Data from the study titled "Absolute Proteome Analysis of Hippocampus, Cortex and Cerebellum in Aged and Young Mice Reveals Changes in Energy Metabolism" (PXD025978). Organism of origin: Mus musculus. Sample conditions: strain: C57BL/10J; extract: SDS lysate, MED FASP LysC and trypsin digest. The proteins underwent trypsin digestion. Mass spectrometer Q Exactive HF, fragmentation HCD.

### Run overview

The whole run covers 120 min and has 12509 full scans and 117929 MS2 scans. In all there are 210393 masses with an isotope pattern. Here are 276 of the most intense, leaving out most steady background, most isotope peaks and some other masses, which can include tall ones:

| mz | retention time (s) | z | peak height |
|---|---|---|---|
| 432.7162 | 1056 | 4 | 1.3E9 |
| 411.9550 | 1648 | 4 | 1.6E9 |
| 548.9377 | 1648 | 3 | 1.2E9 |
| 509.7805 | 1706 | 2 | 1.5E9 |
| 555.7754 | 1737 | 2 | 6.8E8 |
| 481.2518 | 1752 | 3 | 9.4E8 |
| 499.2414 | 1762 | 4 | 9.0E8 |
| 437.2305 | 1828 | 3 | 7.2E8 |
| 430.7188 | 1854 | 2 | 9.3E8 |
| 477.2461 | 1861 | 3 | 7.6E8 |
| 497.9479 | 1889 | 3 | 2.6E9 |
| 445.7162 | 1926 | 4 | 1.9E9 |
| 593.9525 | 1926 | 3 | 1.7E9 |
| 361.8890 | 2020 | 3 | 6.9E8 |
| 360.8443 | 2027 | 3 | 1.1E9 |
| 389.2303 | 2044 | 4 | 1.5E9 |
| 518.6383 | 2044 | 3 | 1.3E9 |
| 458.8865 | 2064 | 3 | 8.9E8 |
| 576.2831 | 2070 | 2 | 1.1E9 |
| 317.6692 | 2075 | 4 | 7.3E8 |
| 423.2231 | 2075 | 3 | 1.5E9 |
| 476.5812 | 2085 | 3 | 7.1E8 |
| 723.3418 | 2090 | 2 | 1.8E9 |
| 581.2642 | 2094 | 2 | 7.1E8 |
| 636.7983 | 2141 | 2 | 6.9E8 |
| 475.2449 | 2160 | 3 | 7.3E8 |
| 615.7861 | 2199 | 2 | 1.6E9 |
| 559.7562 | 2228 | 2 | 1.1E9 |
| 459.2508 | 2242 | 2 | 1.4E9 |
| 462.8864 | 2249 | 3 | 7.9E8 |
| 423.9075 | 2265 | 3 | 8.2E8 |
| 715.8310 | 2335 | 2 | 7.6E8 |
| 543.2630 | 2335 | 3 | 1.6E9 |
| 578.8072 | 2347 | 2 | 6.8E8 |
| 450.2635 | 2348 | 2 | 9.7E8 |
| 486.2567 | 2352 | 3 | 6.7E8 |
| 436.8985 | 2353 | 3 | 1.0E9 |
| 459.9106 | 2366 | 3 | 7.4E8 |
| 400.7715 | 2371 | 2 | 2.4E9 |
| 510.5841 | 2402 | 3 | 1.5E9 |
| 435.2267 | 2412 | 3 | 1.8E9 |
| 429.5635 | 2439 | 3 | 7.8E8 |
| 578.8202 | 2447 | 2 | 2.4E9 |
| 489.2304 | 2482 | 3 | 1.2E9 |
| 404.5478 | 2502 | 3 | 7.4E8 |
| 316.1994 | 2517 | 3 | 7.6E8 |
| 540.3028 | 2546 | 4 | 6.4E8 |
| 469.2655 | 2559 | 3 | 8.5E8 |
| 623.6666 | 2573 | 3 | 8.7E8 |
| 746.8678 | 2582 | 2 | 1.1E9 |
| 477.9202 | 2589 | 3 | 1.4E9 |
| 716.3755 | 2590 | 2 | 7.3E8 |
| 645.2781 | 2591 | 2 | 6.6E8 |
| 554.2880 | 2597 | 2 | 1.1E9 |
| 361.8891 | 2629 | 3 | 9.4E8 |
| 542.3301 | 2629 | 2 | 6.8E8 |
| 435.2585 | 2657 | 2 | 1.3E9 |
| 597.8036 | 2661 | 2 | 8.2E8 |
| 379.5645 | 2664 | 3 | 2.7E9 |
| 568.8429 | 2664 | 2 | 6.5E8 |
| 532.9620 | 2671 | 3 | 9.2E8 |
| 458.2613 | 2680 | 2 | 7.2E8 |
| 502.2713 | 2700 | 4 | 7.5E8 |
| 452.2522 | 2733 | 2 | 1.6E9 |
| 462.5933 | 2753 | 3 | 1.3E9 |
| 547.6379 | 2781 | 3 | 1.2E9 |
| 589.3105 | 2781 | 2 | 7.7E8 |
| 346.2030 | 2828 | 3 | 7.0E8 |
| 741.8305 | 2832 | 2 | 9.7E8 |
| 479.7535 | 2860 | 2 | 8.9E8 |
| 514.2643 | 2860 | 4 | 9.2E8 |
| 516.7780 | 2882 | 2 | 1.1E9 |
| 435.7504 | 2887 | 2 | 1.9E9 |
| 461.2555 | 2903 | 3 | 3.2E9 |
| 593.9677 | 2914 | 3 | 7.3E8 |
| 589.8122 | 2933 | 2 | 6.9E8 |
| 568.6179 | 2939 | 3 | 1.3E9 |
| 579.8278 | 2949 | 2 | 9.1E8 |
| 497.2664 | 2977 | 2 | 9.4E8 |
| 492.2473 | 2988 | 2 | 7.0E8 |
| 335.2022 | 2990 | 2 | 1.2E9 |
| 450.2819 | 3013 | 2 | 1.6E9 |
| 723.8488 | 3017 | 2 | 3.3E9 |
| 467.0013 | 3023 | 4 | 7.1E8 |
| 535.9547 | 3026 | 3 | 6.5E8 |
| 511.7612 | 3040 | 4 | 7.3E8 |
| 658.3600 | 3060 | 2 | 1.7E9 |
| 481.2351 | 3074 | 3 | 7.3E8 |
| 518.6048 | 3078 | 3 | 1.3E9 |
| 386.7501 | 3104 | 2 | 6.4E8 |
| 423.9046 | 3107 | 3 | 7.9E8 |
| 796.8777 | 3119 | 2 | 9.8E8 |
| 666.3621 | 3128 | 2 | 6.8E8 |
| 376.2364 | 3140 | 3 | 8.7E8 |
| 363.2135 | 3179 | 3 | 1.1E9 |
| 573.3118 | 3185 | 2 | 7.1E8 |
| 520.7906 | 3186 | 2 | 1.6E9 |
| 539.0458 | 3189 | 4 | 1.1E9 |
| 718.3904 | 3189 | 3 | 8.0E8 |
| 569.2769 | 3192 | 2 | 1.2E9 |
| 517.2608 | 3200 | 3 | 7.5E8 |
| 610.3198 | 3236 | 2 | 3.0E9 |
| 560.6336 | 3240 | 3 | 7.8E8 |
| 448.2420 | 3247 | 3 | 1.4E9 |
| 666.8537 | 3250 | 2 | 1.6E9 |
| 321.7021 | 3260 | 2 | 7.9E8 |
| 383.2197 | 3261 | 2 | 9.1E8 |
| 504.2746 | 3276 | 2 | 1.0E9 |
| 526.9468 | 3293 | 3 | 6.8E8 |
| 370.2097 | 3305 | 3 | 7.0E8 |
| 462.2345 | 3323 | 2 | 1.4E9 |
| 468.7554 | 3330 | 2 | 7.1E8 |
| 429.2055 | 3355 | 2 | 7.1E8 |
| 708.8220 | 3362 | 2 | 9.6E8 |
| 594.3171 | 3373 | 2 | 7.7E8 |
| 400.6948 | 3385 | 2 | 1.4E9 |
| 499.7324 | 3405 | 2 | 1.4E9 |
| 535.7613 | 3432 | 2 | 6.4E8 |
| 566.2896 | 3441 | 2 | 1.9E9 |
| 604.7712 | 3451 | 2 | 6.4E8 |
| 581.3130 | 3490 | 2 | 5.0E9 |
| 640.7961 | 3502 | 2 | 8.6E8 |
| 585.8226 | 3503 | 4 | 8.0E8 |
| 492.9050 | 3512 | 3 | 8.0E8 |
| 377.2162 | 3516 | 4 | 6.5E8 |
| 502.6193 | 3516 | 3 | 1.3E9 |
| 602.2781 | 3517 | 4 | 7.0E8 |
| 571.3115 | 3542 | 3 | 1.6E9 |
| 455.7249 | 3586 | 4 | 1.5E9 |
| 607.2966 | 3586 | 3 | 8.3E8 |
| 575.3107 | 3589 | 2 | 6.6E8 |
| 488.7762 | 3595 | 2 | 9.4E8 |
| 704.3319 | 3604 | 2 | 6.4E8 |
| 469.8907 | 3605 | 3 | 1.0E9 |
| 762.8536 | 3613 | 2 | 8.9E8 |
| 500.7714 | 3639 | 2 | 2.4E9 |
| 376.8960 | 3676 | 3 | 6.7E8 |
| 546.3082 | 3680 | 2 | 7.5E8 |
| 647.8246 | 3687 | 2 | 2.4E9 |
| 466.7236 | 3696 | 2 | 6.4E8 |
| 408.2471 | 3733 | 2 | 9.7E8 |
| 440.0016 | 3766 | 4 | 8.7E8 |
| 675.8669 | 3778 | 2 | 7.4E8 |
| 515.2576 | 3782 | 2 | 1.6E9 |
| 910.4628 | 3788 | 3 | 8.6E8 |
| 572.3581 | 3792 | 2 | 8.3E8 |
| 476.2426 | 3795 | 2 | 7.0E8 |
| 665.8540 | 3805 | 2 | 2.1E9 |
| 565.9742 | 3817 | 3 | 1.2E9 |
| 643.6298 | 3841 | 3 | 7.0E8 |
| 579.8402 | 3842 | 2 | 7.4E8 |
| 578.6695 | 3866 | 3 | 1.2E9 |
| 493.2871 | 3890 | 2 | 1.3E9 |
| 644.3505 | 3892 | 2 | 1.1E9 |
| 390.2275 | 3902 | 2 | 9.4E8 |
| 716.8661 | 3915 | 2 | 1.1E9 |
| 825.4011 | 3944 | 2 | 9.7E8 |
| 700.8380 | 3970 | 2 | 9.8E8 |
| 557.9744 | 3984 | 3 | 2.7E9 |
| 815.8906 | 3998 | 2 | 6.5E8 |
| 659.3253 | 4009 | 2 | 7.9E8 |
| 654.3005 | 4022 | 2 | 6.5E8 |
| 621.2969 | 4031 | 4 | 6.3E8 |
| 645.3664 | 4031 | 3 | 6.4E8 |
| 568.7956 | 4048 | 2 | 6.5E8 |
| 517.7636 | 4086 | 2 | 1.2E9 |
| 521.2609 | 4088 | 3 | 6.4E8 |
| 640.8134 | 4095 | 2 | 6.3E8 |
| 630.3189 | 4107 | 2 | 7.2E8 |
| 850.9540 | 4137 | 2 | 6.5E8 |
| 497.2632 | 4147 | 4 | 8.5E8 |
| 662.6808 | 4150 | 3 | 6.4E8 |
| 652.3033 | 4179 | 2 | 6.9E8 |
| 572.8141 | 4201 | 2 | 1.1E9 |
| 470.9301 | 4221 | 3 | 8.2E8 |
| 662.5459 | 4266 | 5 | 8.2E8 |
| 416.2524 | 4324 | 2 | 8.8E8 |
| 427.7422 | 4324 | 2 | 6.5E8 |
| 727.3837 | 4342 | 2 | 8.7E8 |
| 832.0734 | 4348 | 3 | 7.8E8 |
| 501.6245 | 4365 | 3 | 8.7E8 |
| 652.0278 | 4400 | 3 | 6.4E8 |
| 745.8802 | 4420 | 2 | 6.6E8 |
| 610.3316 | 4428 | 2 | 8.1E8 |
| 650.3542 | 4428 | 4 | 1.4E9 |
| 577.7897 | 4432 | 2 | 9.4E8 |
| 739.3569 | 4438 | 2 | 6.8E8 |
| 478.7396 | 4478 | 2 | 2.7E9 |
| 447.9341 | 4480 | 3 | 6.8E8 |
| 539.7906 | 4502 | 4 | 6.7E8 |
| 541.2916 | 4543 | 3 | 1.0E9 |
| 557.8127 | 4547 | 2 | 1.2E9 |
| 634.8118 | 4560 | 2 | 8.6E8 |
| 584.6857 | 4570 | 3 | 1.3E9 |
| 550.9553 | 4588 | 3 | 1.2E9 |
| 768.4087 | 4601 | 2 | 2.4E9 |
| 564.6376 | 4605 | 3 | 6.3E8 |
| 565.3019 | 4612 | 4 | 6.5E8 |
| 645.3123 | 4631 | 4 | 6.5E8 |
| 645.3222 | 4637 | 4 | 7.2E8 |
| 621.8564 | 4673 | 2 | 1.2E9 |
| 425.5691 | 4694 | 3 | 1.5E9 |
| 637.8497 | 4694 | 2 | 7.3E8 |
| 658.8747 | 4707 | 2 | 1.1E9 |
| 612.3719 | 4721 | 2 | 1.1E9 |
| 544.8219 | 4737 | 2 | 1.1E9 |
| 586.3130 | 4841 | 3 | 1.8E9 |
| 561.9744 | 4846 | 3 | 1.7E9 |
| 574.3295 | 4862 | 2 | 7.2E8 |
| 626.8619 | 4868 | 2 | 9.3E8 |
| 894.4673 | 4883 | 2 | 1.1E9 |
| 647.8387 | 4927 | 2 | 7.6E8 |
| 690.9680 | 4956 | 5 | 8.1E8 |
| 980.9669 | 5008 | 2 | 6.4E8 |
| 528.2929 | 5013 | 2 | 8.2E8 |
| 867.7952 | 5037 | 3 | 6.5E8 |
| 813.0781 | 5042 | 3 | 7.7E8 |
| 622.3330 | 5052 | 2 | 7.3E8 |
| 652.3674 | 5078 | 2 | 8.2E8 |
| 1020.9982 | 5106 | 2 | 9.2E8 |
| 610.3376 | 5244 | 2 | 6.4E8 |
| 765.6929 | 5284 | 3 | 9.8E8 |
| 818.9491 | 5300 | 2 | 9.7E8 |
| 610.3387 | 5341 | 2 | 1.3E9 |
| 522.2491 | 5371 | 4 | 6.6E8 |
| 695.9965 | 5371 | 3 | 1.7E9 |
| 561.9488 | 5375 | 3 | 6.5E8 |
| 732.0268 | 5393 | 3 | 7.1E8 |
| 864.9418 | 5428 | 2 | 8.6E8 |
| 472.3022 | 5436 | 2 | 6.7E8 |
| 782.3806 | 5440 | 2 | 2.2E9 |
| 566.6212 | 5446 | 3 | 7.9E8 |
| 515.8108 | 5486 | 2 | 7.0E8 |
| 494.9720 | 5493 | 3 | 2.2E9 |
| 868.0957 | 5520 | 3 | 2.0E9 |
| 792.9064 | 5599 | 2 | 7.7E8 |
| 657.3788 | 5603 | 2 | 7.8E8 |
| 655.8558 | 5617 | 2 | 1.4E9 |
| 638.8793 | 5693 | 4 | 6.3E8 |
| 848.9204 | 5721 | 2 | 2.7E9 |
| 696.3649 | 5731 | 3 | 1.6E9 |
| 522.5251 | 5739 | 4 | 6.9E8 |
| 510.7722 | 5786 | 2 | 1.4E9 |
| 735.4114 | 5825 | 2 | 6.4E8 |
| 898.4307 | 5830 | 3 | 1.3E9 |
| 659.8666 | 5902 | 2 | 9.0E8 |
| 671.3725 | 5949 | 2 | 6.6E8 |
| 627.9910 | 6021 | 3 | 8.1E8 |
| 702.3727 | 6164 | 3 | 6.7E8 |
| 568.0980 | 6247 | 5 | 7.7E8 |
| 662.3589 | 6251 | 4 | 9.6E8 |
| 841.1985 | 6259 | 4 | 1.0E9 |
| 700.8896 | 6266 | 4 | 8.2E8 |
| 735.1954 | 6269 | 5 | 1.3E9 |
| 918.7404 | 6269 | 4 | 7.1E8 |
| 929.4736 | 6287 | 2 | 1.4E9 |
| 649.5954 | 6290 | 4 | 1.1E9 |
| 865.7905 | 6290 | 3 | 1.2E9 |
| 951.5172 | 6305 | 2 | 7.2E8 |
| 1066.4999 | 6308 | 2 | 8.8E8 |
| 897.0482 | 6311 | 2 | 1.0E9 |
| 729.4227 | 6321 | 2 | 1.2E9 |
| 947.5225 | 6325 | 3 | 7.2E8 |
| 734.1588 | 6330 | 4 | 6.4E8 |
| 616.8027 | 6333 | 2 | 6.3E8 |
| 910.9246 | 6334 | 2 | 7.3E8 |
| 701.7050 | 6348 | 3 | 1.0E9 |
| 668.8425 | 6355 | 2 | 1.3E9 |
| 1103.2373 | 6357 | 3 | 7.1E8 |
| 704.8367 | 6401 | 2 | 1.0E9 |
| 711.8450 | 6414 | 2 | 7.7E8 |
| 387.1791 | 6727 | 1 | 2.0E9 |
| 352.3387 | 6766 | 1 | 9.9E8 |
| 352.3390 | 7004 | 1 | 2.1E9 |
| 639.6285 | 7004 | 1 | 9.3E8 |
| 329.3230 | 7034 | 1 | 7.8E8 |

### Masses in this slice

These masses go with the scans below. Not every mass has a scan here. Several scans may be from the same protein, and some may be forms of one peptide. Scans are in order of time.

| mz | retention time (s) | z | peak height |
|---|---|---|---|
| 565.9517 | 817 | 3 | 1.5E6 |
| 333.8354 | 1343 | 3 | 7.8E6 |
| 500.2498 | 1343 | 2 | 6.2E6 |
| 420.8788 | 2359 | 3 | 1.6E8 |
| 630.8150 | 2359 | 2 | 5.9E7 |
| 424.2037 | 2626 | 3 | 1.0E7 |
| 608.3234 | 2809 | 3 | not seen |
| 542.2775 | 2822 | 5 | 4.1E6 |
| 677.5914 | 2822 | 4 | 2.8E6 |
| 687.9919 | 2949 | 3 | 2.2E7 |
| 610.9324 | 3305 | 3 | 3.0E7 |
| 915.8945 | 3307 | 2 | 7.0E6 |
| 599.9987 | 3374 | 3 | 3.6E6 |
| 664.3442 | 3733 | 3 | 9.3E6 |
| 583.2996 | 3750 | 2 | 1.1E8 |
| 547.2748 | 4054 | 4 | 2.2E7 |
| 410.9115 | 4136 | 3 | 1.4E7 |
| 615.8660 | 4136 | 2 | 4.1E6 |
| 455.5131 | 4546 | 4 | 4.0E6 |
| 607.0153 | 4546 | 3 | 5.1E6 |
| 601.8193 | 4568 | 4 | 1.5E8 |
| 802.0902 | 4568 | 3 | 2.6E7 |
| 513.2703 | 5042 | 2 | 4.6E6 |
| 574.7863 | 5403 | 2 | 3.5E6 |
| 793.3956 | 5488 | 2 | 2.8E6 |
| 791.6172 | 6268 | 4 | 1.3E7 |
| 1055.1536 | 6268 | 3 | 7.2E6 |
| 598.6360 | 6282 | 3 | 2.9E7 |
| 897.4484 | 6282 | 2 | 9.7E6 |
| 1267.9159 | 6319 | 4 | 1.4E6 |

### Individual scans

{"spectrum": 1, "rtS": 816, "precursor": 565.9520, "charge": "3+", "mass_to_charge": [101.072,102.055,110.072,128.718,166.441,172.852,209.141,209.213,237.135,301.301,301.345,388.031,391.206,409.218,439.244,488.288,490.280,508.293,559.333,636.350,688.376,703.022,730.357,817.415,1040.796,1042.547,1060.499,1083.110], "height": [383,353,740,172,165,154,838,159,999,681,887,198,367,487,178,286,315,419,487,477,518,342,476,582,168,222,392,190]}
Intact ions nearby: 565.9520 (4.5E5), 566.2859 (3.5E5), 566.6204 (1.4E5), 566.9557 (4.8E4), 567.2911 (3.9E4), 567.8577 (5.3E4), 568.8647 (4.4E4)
Best candidate: HVATVQNEEEAQRGK
Confidence: almost certain, 99%
Runners-up: none found
Labelled peaks:
b(2) 237.135
a(2) 209.141
imm(H) 110.072
y(7) 817.415
y(6) 688.376
y(5) 559.333
b(4) 409.218
b(6) 636.350
y(13)++ 730.357
b(5) 508.293
y(9) 1060.499
imm(Q) 101.072
b(4)-H2O 391.206
imm(E) 102.055
b(5)-H2O 490.280
y(4) 488.288

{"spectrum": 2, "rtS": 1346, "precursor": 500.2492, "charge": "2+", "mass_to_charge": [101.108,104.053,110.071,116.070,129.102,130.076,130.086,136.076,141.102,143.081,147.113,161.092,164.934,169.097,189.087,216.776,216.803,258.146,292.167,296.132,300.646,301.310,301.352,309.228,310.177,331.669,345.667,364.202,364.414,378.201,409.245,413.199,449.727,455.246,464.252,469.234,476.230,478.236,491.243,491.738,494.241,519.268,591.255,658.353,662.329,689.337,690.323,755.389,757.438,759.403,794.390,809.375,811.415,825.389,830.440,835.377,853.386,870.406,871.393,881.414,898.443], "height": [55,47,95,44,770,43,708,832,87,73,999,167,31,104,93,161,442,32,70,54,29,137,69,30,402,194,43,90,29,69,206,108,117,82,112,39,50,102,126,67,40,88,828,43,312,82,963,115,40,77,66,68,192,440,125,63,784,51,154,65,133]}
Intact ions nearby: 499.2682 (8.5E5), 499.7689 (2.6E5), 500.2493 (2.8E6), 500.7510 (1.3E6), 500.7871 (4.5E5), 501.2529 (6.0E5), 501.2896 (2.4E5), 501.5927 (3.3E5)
Best candidate: TSMRDVYK
Confidence: almost certain, 99%
Runners-up: none found
Labelled peaks:
y(1) 147.113
b(6) 690.323
imm(Y) 136.076
b(5) 591.255
b(7) 853.386
y(1)-H2O 129.102
y(1)-NH3 130.086
a(7) 825.389
y(2) 310.177
a(6) 662.329
y(3) 409.245
y(6) 811.415
a(2) 161.092
y(7) 898.443
p-H2O++ 491.243
y(7)++ 449.727
b(2) 189.087
y(2)-H2O 292.167
p-NH3++ 491.738
y(6)-NH3 794.390
y(7)-NH3 881.414
b(7)-H2O 835.377
imm(K) 101.108
b(5)++ 296.132
b(4) 476.230
imm(M) 104.053
b(6)++ 345.667

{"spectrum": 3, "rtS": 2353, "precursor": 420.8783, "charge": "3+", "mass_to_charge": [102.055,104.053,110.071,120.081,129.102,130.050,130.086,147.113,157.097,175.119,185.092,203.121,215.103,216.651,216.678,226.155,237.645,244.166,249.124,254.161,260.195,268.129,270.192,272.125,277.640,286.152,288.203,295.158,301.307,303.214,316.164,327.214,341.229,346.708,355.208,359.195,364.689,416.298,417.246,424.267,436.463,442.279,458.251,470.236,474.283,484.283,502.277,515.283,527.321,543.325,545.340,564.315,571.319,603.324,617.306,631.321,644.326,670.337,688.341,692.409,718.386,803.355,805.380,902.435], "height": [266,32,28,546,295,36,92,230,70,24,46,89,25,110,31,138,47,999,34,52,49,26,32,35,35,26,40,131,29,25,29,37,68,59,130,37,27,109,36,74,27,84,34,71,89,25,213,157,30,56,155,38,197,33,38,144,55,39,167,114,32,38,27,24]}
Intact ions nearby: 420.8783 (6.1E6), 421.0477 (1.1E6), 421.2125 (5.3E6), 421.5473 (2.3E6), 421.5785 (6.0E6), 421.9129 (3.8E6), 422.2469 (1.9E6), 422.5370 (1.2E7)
Best candidate: DPRTFEGVDPK
Confidence: almost certain, 99%
Runners-up: none found
Labelled peaks:
y(2) 244.166
imm(F) 120.081
y(1)-H2O 129.102
imm(E) 102.055
y(1) 147.113
int PRTF 502.277
int PRTFEG 688.341
y(5) 515.283
int PRTFE 631.321
y(2)-H2O 226.155
int PRT 355.208
y(1)-NH3 130.086
b(4) 470.236
y(6) 644.326
a(2) 185.092
b(5) 617.306
y(3) 359.195
int GVD 272.125
b(8) 902.435
Another precursor seems to contribute: RLATEFELRK (3+), giving b(2) 270.192, y(2) 303.214, b(3) 341.229, y(3) 416.298, b(4) 442.279, y(4) 545.340, b(5) 571.319, y(5) 692.409, b(6) 718.386

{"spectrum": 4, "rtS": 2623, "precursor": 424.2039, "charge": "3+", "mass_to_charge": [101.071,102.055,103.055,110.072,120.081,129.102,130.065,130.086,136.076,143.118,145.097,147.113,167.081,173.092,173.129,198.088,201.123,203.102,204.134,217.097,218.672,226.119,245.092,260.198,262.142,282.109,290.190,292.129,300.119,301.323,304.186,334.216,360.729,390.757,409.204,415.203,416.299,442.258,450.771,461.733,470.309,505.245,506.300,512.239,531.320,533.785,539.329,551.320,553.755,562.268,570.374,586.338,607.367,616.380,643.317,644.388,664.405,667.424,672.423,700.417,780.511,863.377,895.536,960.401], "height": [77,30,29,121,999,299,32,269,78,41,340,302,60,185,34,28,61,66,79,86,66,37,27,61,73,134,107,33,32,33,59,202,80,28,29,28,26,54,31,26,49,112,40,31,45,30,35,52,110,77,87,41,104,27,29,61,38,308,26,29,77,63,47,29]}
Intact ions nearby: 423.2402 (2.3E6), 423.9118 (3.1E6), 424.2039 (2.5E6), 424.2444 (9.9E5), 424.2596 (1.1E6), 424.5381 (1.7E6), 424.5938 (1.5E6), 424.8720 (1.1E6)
Best candidate: FNSGNRWFDK
Confidence: almost certain, 99%
Runners-up: none found
Labelled peaks:
imm(F) 120.081
y(1) 147.113
y(1)-H2O 129.102
y(1)-NH3 130.086
b(8)++ 505.245
y(9)-NH3++ 553.755
y(9)++ 562.268
y(2) 262.142
y(3) 409.204
int SGNR 415.203
b(2)-NH3 245.092
y(7)++ 461.733

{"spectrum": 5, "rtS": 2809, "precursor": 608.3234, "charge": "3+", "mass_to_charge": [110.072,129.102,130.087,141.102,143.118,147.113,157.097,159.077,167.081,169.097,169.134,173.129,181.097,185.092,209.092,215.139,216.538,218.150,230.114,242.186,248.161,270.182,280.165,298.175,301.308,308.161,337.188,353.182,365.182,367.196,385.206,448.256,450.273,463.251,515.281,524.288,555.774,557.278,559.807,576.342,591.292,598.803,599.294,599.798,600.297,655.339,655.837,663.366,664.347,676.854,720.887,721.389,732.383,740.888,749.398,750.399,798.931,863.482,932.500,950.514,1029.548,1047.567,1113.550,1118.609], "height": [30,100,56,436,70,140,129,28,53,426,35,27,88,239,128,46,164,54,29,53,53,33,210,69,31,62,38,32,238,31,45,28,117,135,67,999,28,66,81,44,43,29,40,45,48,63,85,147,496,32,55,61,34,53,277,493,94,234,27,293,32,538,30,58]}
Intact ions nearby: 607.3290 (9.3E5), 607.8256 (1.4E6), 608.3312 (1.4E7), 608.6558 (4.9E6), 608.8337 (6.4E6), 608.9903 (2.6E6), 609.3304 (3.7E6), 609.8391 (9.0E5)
Best candidate: EPVGILTSNHRNTWAK
Confidence: highly likely, 90%
Runners-up: none found
Labelled peaks:
y(11)++ 664.347
y(13)++ 749.398
b(4)-H2O 365.182
y(1) 147.113
b(2)-H2O 209.092
y(1)-H2O 129.102
y(14)++ 798.931
y(11)-NH3++ 655.837
a(3) 298.175
y(9)++ 557.278
y(11)-H2O++ 655.339
b(3)-H2O 308.161
y(12)++ M+1 721.389
y(1)-NH3 130.087
y(12)++ 720.887
y(2) 218.150
y(13)-NH3++ 740.888
y(10)-NH3++ M+2 600.297
y(10)-NH3++ M+1 599.798
y(10)-NH3++ 599.294
int VGI 270.182
imm(H) 110.072
y(9) 1113.550
y(10)-H2O++ 598.803

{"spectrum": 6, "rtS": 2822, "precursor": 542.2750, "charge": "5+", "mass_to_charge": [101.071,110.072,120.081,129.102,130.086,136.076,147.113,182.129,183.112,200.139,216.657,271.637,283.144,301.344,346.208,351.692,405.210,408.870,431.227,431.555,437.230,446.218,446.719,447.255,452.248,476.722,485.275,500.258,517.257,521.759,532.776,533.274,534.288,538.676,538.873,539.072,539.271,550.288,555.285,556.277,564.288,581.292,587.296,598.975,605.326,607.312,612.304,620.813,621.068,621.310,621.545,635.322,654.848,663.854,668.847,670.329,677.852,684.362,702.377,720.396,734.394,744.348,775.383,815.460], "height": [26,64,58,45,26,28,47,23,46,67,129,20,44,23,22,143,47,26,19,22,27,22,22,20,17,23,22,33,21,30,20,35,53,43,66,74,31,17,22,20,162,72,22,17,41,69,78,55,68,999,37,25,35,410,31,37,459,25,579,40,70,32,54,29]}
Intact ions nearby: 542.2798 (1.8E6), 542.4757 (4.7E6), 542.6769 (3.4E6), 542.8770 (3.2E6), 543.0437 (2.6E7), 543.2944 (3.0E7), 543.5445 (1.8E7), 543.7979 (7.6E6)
Best candidate: QVPRVSDDVYRNHVAGQMLHGGGSK
Confidence: about even, 60%
Runners-up: none found
Labelled peaks:
p-NH3^5 M+1 539.072
a(2) 200.139
p-NH3^5 538.873
imm(H) 110.072
b(13)-NH3++ 775.383
y(5) 405.210
y(1) 147.113
y(1)-H2O 129.102
p-H2O^5 538.676
p-NH3^5 M+2 539.271
y(11)++ 521.759
imm(Y) 136.076
y(1)-NH3 130.086
a(1) 101.071
y(6)++ 271.637

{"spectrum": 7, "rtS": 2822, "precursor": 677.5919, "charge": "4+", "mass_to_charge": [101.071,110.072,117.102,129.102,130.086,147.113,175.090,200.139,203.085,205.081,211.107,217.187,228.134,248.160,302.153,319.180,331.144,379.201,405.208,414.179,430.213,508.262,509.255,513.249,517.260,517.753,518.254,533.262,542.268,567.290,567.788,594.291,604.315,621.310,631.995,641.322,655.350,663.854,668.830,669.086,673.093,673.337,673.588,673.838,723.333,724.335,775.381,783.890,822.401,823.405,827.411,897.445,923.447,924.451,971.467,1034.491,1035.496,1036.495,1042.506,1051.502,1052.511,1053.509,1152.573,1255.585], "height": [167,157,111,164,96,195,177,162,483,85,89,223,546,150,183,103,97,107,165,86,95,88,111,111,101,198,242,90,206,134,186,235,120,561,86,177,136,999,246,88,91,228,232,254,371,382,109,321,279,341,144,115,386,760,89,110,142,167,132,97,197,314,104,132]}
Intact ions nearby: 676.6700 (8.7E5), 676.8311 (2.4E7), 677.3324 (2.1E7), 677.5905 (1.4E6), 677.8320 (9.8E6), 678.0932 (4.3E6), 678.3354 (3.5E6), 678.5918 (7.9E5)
Best candidate: QVPRVSDDVYRNHVAGQMLHGGGSK
Confidence: highly likely, 90%
Runners-up: none found
Labelled peaks:
b(2) 228.134
b(13)++ 783.890
p-NH3++++ M+2 673.838
p-NH3++++ M+1 673.588
p-NH3++++ 673.337
y(6) 542.268
y(1) 147.113
b(17)+++ 641.322
a(1) 101.071
y(5) 405.208
y(1)-H2O 129.102
a(2) 200.139
imm(H) 110.072
y(23)+++ 827.411
y(7) 655.350
y(11) 1042.506
y(17)+++ 604.315
b(8) 897.445
y(11)-NH3++ 513.249
b(13)-NH3++ 775.381
y(1)-NH3 130.086
int GQML 430.213
p-H2O++++ 673.093
y(10) 971.467
b(2)-NH3 211.107

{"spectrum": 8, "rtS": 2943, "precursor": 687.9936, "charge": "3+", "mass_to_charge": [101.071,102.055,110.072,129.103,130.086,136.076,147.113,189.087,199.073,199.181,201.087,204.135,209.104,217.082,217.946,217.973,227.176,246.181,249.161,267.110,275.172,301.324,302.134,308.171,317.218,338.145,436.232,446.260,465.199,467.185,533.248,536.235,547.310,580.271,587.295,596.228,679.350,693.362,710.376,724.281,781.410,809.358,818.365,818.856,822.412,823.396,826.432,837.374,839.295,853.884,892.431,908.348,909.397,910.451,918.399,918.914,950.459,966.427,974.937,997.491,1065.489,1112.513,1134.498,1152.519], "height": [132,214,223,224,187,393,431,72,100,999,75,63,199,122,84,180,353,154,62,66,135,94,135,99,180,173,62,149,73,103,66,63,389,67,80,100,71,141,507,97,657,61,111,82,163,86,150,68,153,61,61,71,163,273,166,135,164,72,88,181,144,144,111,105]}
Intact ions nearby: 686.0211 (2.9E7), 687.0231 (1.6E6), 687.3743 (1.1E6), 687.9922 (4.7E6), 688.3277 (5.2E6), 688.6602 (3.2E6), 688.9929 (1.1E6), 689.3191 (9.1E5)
Best candidate: unidentified

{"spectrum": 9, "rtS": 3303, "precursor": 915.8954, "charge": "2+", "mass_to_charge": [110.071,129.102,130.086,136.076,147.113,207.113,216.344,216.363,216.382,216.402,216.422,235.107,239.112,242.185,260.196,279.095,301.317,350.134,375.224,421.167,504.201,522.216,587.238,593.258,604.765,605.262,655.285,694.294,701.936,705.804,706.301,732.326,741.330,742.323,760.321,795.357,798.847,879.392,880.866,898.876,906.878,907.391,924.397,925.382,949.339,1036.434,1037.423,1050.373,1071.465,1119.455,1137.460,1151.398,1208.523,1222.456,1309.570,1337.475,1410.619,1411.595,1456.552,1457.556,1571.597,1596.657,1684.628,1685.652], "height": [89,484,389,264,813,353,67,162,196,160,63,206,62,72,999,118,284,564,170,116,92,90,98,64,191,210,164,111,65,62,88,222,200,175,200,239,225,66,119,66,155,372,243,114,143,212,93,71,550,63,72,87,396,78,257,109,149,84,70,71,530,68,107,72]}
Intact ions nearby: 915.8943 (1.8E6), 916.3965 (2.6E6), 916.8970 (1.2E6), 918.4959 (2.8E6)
Best candidate: AYDATTHFETTCDDIK
Confidence: almost certain, 99%
Runners-up: none found
Labelled peaks:
y(2) 260.196
y(1) 147.113
b(3) 350.134
y(9) 1071.465
b(14) 1571.597
y(1)-H2O 129.102
y(10) 1208.523
y(1)-NH3 130.086
b(8) 907.391
a(2) 207.113
imm(Y) 136.076
y(11) 1309.570
y(8) 924.397
y(7) 795.357
y(14)++ 798.847
y(13)-H2O++ 732.326
b(9) 1036.434
b(6)-H2O 605.262
b(2) 235.107
y(13)++ 741.330
b(7) 760.321
y(10)++ 604.765
y(3) 375.224
y(11)++ 655.285
p-H2O++ 906.878
y(12) 1410.619
int YD 279.095
b(4) 421.167
b(5)-H2O 504.201
b(5) 522.216
imm(H) 110.071
y(12)++ M+1 706.301
y(2)-H2O 242.185
b(13) M+1 1457.556
b(13) 1456.552
a(8) 879.392
y(5) 593.258
int TH 239.112
y(12)++ 705.804

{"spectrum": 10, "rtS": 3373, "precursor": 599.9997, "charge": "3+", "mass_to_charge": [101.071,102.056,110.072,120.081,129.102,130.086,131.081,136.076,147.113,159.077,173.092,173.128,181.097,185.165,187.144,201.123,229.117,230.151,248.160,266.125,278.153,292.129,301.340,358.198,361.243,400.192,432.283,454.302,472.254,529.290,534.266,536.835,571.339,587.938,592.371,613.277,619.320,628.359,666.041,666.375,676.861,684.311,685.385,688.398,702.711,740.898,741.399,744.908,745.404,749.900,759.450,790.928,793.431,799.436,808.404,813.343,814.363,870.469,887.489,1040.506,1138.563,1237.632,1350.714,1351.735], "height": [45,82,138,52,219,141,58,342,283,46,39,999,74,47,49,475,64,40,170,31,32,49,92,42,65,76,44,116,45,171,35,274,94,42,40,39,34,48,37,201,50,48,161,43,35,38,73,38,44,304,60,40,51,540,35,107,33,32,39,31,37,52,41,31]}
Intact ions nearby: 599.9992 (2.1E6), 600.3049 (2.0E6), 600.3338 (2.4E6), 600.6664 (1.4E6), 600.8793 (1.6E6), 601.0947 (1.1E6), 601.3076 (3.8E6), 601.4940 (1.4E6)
Best candidate: SLVENNPRTGNLAALTK
Confidence: almost certain, 99%
Runners-up: none found
Labelled peaks:
a(2) 173.128
y(15)++ 799.436
b(2) 201.123
y(14)++ 749.900
y(1) 147.113
y(1)-H2O 129.102
y(2) 248.160
y(13)++ 685.385
y(1)-NH3 130.086
y(11)++ 571.339
imm(E) 102.056
y(3) 361.243
int VE 229.117
int TG-CO 131.081
y(13)-NH3++ 676.861
y(12)++ 628.359
int TG 159.077
y(4) 432.283
y(2)-H2O 230.151
y(15)-NH3++ 790.928
y(14)-H2O++ 740.898
y(13)-H2O 1351.735

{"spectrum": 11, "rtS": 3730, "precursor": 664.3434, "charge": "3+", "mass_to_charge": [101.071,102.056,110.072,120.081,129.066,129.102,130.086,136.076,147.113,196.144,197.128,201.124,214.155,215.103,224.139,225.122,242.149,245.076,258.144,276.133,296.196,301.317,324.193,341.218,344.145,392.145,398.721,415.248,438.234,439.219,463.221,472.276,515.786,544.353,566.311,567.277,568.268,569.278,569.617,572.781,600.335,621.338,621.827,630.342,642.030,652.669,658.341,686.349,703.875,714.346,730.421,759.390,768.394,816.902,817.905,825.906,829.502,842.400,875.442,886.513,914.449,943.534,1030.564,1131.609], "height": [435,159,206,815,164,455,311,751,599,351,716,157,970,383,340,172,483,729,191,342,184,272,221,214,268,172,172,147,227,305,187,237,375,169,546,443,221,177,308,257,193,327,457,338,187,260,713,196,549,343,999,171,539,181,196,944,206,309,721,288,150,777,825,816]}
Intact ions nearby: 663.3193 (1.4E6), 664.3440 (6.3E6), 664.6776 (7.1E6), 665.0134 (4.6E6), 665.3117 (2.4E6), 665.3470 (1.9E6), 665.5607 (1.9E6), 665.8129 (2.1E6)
Best candidate: QLVDEFQTSGGVGERLQK
Confidence: almost certain, 99%
Runners-up: none found
Labelled peaks:
y(6) 730.421
a(2) 214.155
y(15)++ 825.906
y(10) 1030.564
y(11) 1131.609
imm(F) 120.081
y(9) 943.534
int DE 245.076
y(16)++ 875.442
p-H2O+++ 658.341
y(1) 147.113
y(13)++ 703.875
y(11)++ 566.311
y(14)++ 768.394
b(2) 242.149
y(12)-NH3++ 621.827
y(1)-H2O 129.102
b(5)-H2O 567.277
a(1) 101.071
int VD 215.103
y(10)++ 515.786
b(6)-H2O 714.346
int FQ 276.133
b(2)-H2O 224.139
y(12)++ 630.342
y(12)-H2O++ 621.338
y(1)-NH3 130.086
b(7)-H2O 842.400
b(4)-NH3 439.219
y(8) 886.513
int VDE 344.145
y(9)++ 472.276
b(4)-H2O 438.234
b(3)-NH3 324.193
b(5)-NH3 568.268
b(3) 341.218
y(2)-NH3 258.144
y(15)-H2O++ 816.902
b(2)-NH3 225.122
int DEF 392.145
y(14)-H2O++ 759.390
y(4) 544.353
imm(E) 102.056
b(17)-NH3++ 914.449
y(7)++ 415.248

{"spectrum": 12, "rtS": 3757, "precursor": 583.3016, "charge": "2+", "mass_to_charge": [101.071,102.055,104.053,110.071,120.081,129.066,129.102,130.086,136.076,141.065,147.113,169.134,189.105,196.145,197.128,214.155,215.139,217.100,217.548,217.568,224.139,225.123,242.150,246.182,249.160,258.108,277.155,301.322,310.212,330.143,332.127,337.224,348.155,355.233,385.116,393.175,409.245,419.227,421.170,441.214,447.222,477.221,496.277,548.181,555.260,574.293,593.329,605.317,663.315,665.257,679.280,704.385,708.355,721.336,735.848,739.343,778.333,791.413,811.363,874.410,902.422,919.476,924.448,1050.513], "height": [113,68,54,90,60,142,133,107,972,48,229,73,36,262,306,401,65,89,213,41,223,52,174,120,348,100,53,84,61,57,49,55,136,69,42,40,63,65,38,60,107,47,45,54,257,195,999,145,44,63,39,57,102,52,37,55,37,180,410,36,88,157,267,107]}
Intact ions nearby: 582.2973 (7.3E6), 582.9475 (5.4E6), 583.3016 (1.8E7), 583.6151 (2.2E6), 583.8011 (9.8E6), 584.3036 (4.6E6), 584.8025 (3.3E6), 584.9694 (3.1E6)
Best candidate: QLICDPSYVK
Confidence: almost certain, 99%
Runners-up: none found
Labelled peaks:
y(5) 593.329
imm(Y) 136.076
y(7) 811.363
a(2) 214.155
y(8) 924.448
b(5)-H2O 555.260
y(1) 147.113
b(2)-H2O 224.139
p-H2O++ 574.293
b(2) 242.150
int PSY 348.155
y(1)-H2O 129.102
y(2) 246.182
a(1) 101.071
int PSYV 447.222
y(1)-NH3 130.086
y(6) 708.355
int IC 217.100
b(3) 355.233
y(3) 409.245
b(4)-NH3 441.214
int PSY-H2O 330.143
b(7)-H2O 739.343
b(3)-H2O 337.224
b(2)-NH3 225.123
int ICD 332.127
y(4) 496.277
int IC-CO 189.105
Another precursor seems to contribute: YLGAEYMQSVGNMRK (3+), giving b(2) 277.155, y(5) 605.317, y(6) 704.385, y(7) 791.413, y(8) 919.476, y(9) 1050.513

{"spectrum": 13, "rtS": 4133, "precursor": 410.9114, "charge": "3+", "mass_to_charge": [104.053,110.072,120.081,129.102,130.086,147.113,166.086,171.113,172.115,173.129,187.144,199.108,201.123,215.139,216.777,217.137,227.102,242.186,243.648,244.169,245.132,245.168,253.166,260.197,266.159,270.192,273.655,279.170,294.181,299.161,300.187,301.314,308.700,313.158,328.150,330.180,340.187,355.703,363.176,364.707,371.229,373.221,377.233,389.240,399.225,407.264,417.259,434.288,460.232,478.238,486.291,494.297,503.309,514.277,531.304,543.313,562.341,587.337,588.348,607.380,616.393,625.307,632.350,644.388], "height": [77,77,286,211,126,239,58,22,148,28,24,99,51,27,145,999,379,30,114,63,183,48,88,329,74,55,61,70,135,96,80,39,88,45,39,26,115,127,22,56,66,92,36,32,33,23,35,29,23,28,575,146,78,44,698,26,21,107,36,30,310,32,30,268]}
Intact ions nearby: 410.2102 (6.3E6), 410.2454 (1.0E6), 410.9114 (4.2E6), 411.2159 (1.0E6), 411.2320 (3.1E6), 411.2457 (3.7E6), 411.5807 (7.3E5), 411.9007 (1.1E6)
Best candidate: LRFNITPEIK
Confidence: almost certain, 99%
Runners-up: none found
Labelled peaks:
b(4) 531.304
y(4) 486.291
int PE 227.102
y(2) 260.197
a(5) 616.393
imm(F) 120.081
b(5) 644.388
y(1) 147.113
y(1)-H2O 129.102
y(1)-NH3 130.086
int PEI 340.187
y(4)++ 243.648
y(5) 587.337
int TP 199.108
b(6)++ 373.221
b(2)-NH3 253.166
a(4) 503.309
b(4)++ 266.159
y(3)-H2O 371.229
b(6)-NH3++ 364.707
b(2) 270.192
b(4)-NH3 514.277
int TPE 328.150
b(3) 417.259
y(7)-NH3++ 399.225
y(3) 389.240
y(2)-H2O 242.186
int IT 215.139
int IT-CO 187.144
int TP-CO 171.113
Another precursor seems to contribute: HKPDFISLFK (3+), giving y(2) 294.181, y(3) 407.264, b(4) 478.238, y(4) 494.297, y(5) 607.380, b(5) 625.307

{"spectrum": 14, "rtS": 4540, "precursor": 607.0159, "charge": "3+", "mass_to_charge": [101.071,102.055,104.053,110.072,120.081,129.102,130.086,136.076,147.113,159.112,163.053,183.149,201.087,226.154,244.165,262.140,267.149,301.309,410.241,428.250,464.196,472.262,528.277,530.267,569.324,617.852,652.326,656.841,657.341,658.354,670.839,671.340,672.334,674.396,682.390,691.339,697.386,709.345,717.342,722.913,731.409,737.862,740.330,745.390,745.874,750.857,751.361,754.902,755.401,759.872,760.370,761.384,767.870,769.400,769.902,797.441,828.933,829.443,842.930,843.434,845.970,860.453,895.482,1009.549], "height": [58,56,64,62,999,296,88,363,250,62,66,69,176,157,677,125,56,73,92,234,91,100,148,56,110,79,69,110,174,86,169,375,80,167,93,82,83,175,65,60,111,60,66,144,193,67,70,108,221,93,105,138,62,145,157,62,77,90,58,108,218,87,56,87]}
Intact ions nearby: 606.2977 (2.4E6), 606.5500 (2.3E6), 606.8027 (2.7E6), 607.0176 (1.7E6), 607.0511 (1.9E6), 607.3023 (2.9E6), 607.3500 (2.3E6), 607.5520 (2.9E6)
Best candidate: KPELVRSPMVPLPMPK
Confidence: almost certain, 99%
Runners-up: none found
Labelled peaks:
y(2) 244.165
y(1)-H2O 129.102
y(1) 147.113
y(15)++ 845.970
b(12)++ 674.396
b(2) 226.154
b(10)++ 569.324
y(4) 472.262
y(6) 682.390
y(1)-NH3 130.086
y(9) 1009.549
b(11)++ 617.852
imm(M) 104.053
y(14)++ 797.441
b(13)++ 722.913
y(8)-NH3 895.482
imm(E) 102.055

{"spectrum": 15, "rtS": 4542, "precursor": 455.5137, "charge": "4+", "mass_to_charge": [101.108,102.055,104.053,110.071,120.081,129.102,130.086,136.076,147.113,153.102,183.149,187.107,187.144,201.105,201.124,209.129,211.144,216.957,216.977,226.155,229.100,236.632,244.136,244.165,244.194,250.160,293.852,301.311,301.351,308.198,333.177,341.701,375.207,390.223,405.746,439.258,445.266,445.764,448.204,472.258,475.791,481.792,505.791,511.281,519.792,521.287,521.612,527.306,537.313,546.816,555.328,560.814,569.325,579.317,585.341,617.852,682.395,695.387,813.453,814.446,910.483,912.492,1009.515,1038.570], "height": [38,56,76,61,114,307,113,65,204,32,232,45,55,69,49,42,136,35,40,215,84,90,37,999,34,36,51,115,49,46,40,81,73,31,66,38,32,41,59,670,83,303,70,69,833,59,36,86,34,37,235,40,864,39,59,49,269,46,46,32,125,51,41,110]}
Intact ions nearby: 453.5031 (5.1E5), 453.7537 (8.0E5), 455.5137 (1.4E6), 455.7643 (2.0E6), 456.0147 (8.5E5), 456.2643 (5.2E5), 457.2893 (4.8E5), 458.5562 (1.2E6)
The same neutral mass as scan 14, at another charge and at about the same time. The peaks in common include that scan's b(2), b(10)++, b(11)++, y(1), y(2), y(4) and y(6).
Best candidate: KPELVRSPMVPLPMPK
Confidence: almost certain, 99%
Runners-up: none found
Labelled peaks:
y(2) 244.165
b(10)++ 569.325
b(9)++ 519.792
y(4) 472.258
y(1)-H2O 129.102
y(6) 682.395
int PL-CO 183.149
b(2) 226.155
y(1) 147.113
int PL 211.144
y(1)-NH3 130.086
b(9) 1038.570
y(4)++ 236.632
int PM 229.100
y(6)++ 341.701
imm(M) 104.053
y(3) 375.207
int PM-CO 201.105
b(9)-NH3++ 511.281
b(7)++ 405.746
y(5) 585.341
imm(E) 102.055
b(11)++ 617.852
int PLP 308.198
b(2)-NH3 209.129
b(10)-NH3++ 560.814
a(1) 101.108
b(8)-H2O++ 445.266

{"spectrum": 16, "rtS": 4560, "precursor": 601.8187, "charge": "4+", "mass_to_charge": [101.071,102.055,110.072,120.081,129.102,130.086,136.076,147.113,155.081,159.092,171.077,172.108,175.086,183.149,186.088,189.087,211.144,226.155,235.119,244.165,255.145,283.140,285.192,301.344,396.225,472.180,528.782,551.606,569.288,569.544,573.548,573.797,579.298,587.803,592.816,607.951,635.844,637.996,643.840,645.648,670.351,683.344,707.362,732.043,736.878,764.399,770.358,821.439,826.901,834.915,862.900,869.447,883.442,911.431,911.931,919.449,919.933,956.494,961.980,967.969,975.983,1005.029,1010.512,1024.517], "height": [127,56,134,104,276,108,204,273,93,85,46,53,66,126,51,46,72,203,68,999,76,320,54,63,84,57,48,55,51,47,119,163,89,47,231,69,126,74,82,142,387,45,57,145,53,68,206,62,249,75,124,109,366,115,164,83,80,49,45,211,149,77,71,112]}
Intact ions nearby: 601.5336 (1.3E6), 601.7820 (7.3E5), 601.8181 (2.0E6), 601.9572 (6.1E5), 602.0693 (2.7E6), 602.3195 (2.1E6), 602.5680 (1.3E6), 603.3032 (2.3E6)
Best candidate: LPGQPPASMGRGRDWNVDLIPK
Confidence: highly likely, 90%
Runners-up: none found
Labelled peaks:
y(2) 244.165
y(18)+++ 670.351
int PGQ 283.140
y(1)-H2O 129.102
y(1) 147.113
b(18)++ 967.969
y(2)-H2O 226.155
y(21)++++ M+1 573.797
y(20)+++ 732.043
b(18)+++ 645.648
imm(Q) 101.071
a(2) 183.149
y(21)++++ 573.548
b(19)++ 1024.517
y(1)-NH3 130.086
imm(W) 159.092
b(4) 396.225
y(18)++ 1005.029
y(17)+++ 637.996
b(2) 211.144
y(21)+++ 764.399
y(17)++ 956.494
b(19)+++ 683.344

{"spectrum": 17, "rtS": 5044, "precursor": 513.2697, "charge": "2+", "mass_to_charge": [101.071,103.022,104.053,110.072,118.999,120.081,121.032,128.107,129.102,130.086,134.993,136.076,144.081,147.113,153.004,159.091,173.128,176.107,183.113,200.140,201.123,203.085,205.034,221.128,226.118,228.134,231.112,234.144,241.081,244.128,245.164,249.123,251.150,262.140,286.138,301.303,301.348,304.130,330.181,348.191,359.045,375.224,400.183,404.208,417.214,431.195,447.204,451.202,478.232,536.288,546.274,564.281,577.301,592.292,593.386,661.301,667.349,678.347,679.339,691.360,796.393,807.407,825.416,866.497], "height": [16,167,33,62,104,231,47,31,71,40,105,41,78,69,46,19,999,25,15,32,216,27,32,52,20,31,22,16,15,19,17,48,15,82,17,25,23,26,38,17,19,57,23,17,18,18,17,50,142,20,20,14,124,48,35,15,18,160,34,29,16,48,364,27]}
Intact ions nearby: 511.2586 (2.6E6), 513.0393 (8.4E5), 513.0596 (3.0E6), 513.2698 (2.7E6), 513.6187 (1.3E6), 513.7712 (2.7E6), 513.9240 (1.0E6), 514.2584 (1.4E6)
Best candidate: SIFTVCLDK
Confidence: almost certain, 99%
Runners-up: none found
Labelled peaks:
a(2) 173.128
y(7) 825.416
imm(F) 120.081
b(2) 201.123
y(6) 678.347
y(4) 478.232
y(5) 577.301
y(2) 262.140
y(1)-H2O 129.102
y(1) 147.113
y(3) 375.224
int FT-CO 221.128
int FTVC 451.202
int FT 249.123
y(7)-H2O 807.407
y(1)-NH3 130.086
b(3)-H2O 330.181
int VC 203.085
int TVC 304.130
int FT-H2O 231.112
y(2)-H2O 244.128
int VCLD 431.195
int TVCL 417.214
b(3) 348.191
y(7)-H2O++ 404.208
b(2)-H2O 183.113

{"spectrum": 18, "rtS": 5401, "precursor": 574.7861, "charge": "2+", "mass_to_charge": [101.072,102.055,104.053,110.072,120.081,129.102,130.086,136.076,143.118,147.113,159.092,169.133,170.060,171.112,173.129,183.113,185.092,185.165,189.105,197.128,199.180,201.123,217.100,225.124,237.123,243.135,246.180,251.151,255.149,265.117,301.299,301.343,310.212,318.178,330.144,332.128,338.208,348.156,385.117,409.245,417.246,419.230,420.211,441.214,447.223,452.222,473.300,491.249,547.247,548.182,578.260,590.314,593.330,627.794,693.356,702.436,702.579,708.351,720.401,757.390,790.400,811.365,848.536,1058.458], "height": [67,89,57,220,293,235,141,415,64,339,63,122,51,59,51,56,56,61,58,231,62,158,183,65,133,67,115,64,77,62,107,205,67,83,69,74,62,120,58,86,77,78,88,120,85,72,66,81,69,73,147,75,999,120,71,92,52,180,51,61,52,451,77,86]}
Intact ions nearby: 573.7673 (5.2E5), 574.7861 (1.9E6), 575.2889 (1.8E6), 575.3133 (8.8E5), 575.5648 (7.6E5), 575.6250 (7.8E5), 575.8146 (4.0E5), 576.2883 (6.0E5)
Against scan 12, this peptide measures about 17.03 Da lighter. The peaks in common include that scan's y(1), y(2), y(3), y(5), y(6) and y(7). Shifted by that mass: that scan's b(2) to 225.124, b(3) to 338.208.
Best candidate: [Gln->pyro-Glu]-QLICDPSYVK
Confidence: almost certain, 99%
Runners-up: none found
Labelled peaks:
y(5) 593.330
y(7) 811.365
imm(Y) 136.076
y(1) 147.113
y(1)-H2O 129.102
a(2) 197.128
int IC 217.100
y(6) 708.351
y(1)-NH3 130.086
int PSY 348.156
b(4) 441.214
y(2) 246.180
y(3) 409.245
int PSYV 447.223
int ICD 332.128
int PSY-H2O 330.144
a(3) 310.212
imm(Q) 101.072
b(2) 225.124
b(3) 338.208
int IC-CO 189.105
int PS 185.092

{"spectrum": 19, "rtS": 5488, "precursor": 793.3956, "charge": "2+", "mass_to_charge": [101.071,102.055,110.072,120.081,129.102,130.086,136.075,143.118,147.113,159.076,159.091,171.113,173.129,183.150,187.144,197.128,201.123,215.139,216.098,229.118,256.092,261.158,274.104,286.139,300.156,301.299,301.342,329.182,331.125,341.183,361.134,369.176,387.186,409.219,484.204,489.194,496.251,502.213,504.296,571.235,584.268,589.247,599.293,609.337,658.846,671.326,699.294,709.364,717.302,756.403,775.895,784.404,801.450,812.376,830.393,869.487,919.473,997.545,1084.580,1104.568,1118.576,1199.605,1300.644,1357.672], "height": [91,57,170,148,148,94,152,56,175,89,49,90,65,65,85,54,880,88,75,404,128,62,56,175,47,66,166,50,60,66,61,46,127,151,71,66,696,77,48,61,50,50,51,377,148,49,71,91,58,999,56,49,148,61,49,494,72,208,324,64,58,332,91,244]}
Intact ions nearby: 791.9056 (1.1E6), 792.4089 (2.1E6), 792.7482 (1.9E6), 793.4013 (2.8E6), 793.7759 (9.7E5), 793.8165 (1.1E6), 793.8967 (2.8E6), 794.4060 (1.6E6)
Best candidate: DLGTDSQIFISRAY
Confidence: almost certain, 99%
Runners-up: none found
Labelled peaks:
y(6) 756.403
a(2) 201.123
y(4) 496.251
y(7) 869.487
b(2) 229.118
y(5) 609.337
y(10) 1199.605
y(9) 1084.580
y(12) 1357.672
y(8) 997.545
b(3) 286.139
imm(Y) 136.075
y(3) 409.219
imm(F) 120.081
int GTD-H2O 256.092
b(4) 387.186
imm(Q) 101.071
y(11) 1300.644
int LG 171.113
int GT 159.076
b(5) 502.213
int SQ 216.098
b(5)-H2O 484.204
b(7)-H2O 699.294
int IF 261.158
int GTDS 361.134
b(6)-H2O 571.235
b(8)-H2O 812.376
int DSQ 331.125
b(7) 717.302
int LG-CO 143.118
int GTD 274.104
b(6) 589.247
int SQI 329.182
b(8) 830.393
int FISR 504.296
b(4)-H2O 369.176

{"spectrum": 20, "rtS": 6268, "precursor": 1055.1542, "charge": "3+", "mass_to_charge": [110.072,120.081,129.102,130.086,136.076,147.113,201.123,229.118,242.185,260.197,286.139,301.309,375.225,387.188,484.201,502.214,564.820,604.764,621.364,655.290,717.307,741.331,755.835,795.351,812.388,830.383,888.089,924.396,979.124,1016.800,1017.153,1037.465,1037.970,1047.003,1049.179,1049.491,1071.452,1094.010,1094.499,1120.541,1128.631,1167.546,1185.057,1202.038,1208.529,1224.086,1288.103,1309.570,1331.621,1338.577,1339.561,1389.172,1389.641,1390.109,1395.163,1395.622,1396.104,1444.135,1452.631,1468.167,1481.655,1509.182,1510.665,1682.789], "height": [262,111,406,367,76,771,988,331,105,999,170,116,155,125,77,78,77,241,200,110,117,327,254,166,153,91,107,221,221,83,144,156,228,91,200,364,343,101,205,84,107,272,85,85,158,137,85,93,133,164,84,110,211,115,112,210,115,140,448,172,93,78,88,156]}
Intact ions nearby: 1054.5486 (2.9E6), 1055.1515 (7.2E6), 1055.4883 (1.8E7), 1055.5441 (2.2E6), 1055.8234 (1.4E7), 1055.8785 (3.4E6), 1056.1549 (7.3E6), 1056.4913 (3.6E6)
Compared with scan 9, this peptide measures about 1332.66 Da heavier. Shared peaks include that scan's y(7), y(8), y(9), y(10), y(10)++, y(11), y(11)++ and y(13)++. Moved by the same mass: scan 9's b(3) to 1682.789 (b(15) here).
Best candidate: DLGTDSQIFISRAYDATTHFETTCDDIK
Confidence: almost certain, 99%
Runners-up: none found
Labelled peaks:
y(2) 260.197
a(2) 201.123
y(1) 147.113
b(26)++ 1452.631
y(1)-H2O 129.102
y(1)-NH3 130.086
p-NH3+++ 1049.491
y(9) 1071.452
b(2) 229.118
y(13)++ 741.331
y(20)++ 1167.546
imm(H) 110.072
y(10)++ 604.764
y(18)++ M+1 1037.970
y(26)+++ 979.124
y(8) 924.396
y(26)++ 1468.167
b(3) 286.139
y(7) 795.351
y(10) 1208.529
b(15) 1682.789
y(18)++ 1037.465
y(3) 375.225
b(8)-H2O 812.388
b(26)-NH3++ 1444.135
y(21)++ 1224.086
y(23)++ 1331.621
b(4) 387.188
b(7) 717.307
imm(F) 120.081
y(11)++ 655.290
y(2)-H2O 242.185
y(19)++ 1094.010
y(11) 1309.570
y(13) 1481.655
b(8) 830.383
b(19)++ 1047.003
b(21)++ 1185.057
y(22)++ 1288.103
b(20)++ 1120.541
b(27)++ 1509.182
b(5) 502.214
b(5)-H2O 484.201
imm(Y) 136.076

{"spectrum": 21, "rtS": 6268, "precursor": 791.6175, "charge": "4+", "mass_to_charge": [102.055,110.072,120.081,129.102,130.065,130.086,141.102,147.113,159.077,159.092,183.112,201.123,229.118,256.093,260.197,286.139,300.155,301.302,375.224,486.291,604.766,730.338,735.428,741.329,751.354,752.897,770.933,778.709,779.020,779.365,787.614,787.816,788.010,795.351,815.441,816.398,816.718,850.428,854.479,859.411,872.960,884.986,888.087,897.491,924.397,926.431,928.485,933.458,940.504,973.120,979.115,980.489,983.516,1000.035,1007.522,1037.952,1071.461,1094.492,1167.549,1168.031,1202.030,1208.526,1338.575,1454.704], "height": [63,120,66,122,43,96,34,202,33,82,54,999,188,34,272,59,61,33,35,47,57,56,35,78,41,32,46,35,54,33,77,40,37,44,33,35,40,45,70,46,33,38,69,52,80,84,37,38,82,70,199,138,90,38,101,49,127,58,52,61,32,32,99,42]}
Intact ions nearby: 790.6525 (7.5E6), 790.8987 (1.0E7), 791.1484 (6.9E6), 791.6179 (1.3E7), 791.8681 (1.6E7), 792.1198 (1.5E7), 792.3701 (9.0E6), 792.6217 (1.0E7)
The same neutral mass as scan 20, at another charge and at about the same time. Shared peaks include scan 20's y(7), y(8), y(9), y(10), y(10)++, y(13)++, y(20)++ and y(26)+++.
Best candidate: DLGTDSQIFISRAYDATTHFETTCDDIK
Confidence: almost certain, 99%
Runners-up: none found
Labelled peaks:
a(2) 201.123
y(2) 260.197
y(1) 147.113
y(26)+++ 979.115
b(2) 229.118
y(9) 1071.461
y(1)-H2O 129.102
imm(H) 110.072
y(1)-NH3 130.086
y(24)+++ 926.431
y(8) 924.397
y(13)++ 741.329
y(23)+++ 888.087
imm(F) 120.081
imm(E) 102.055
b(3) 286.139
y(10)++ 604.766
y(20)++ 1167.549
y(7) 795.351
y(21)+++ 816.398
y(3) 375.224
int GT 159.077
y(10) 1208.526

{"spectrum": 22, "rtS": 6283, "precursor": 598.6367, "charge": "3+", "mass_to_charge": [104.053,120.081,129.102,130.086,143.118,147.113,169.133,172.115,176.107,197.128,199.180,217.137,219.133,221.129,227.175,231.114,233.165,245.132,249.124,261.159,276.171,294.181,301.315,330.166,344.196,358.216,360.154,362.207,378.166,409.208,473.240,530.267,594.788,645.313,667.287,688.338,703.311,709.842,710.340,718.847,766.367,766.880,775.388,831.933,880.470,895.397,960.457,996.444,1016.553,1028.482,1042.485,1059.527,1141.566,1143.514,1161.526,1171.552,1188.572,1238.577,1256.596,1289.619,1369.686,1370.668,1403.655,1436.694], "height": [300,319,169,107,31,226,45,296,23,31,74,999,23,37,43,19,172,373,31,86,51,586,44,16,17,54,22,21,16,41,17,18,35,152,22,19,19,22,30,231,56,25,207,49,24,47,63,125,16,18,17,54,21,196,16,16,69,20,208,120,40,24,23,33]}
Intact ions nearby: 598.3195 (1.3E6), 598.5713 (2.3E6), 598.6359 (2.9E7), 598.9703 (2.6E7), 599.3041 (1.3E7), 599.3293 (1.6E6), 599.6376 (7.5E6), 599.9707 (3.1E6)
Best candidate: MLLFTEVTRYMDFK
Confidence: almost certain, 99%
Runners-up: none found
Labelled peaks:
a(2) 217.137
y(2) 294.181
b(2) 245.132
imm(F) 120.081
imm(M) 104.053
y(11)++ 718.847
y(1) 147.113
y(12)++ 775.388
int LF-CO 233.165
y(1)-H2O 129.102
y(10)++ 645.313
y(10) 1289.619
y(1)-NH3 130.086
int LF 261.159
int LL-CO 199.180
y(9) 1188.572
y(7) 960.457
b(3) 358.216
y(8) 1059.527
y(2)-H2O 276.171
y(13)++ 831.933
int LL 227.175
y(3) 409.208
int FT-CO 221.129
y(9)++ 594.788
y(11) 1436.694
int FT 249.124
y(11)-NH3++ 710.340
y(12)-NH3++ 766.880
y(11)-H2O++ 709.842
int FTE-H2O 360.154
int LFT 362.207
int FT-H2O 231.114
y(5) 703.311
y(8)++ 530.267
int LFT-H2O 344.196
y(9)-NH3 1171.552
int FTE 378.166
int TEV 330.166

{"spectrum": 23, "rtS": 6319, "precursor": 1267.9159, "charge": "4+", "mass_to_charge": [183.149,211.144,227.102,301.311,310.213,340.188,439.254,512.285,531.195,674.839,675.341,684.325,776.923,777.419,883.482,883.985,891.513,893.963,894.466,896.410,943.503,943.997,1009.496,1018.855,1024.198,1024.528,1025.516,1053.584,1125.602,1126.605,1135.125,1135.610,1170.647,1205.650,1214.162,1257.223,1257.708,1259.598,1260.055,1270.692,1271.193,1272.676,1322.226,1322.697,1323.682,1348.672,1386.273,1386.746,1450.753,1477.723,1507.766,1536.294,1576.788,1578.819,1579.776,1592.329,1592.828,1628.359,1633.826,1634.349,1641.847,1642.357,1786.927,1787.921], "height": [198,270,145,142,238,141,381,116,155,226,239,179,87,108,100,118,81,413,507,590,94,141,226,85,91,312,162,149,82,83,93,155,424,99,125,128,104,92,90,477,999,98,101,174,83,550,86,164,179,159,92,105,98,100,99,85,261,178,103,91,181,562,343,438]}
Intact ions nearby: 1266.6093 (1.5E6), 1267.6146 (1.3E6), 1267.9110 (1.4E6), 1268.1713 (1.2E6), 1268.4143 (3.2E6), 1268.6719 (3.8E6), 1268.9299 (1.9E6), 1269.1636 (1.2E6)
Best candidate: none found

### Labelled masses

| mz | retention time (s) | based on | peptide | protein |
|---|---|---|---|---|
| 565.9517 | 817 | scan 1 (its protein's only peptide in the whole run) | HVATVQNEEEAQRGK | Uncharacterized protein C1orf21 homolog (Q8K207) (rests on one peptide) |
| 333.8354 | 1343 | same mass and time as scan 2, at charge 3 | TSMRDVYK | Gdi2 |
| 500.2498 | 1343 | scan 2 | TSMRDVYK | Gdi2 |
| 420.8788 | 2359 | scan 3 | DPRTFEGVDPK | Gdi2 |
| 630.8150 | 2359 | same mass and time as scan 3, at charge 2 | DPRTFEGVDPK | Gdi2 |
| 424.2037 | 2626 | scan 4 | FNSGNRWFDK | Crat |
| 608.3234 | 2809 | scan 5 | EPVGILTSNHRNTWAK | Crat |
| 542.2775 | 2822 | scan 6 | QVPRVSDDVYRNHVAGQMLHGGGSK (uncertain) | Crat, if the peptide is right |
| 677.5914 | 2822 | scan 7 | QVPRVSDDVYRNHVAGQMLHGGGSK | Crat |
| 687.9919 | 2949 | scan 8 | unlabelled | - |
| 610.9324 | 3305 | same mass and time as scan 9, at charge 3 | AYDATTHFETTCDDIK | Gdi2 |
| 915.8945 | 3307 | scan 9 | AYDATTHFETTCDDIK | Gdi2 |
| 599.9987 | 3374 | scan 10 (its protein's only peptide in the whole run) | SLVENNPRTGNLAALTK | Dym (rests on one peptide) |
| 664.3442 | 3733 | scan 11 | QLVDEFQTSGGVGERLQK | Crat |
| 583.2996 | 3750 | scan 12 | QLICDPSYVK | Gdi2 |
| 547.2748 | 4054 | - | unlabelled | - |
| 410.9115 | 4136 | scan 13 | LRFNITPEIK | Crat |
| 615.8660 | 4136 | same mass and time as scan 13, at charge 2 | LRFNITPEIK | Crat |
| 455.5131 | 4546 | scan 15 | KPELVRSPMVPLPMPK | Crat |
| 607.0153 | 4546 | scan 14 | KPELVRSPMVPLPMPK | Crat |
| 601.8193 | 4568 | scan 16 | LPGQPPASMGRGRDWNVDLIPK | Gdi2 |
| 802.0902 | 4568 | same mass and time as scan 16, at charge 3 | LPGQPPASMGRGRDWNVDLIPK | Gdi2 |
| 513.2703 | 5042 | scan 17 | SIFTVCLDK | Crat |
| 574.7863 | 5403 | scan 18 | [Gln->pyro-Glu]-QLICDPSYVK | Gdi2 |
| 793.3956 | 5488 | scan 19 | DLGTDSQIFISRAY | Gdi2 |
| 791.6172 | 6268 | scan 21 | DLGTDSQIFISRAYDATTHFETTCDDIK | Gdi2 |
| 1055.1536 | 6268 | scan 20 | DLGTDSQIFISRAYDATTHFETTCDDIK | Gdi2 |
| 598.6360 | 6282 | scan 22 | MLLFTEVTRYMDFK | Gdi2 |
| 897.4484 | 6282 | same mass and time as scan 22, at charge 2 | MLLFTEVTRYMDFK | Gdi2 |
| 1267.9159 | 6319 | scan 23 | unlabelled | - |

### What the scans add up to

- Scans 2, 3, 9, 12, 16, 18, 19, 20, 21 and 22: 8 peptides of Rab GDP dissociation inhibitor beta (Gdi2, Q61598). These scans cover residues 58-79, 90-103, 154-164, 166-173, 279-288 and 391-418 of its 445 residues.
- Scans 4, 5, 7, 11, 13, 14, 15 and 17: 7 peptides of Carnitine O-acetyltransferase (Crat, P47934). These scans cover residues 68-85, 246-261, 282-325, 364-379 and 381-390 of its 626 residues. Scan 6 may belong here too.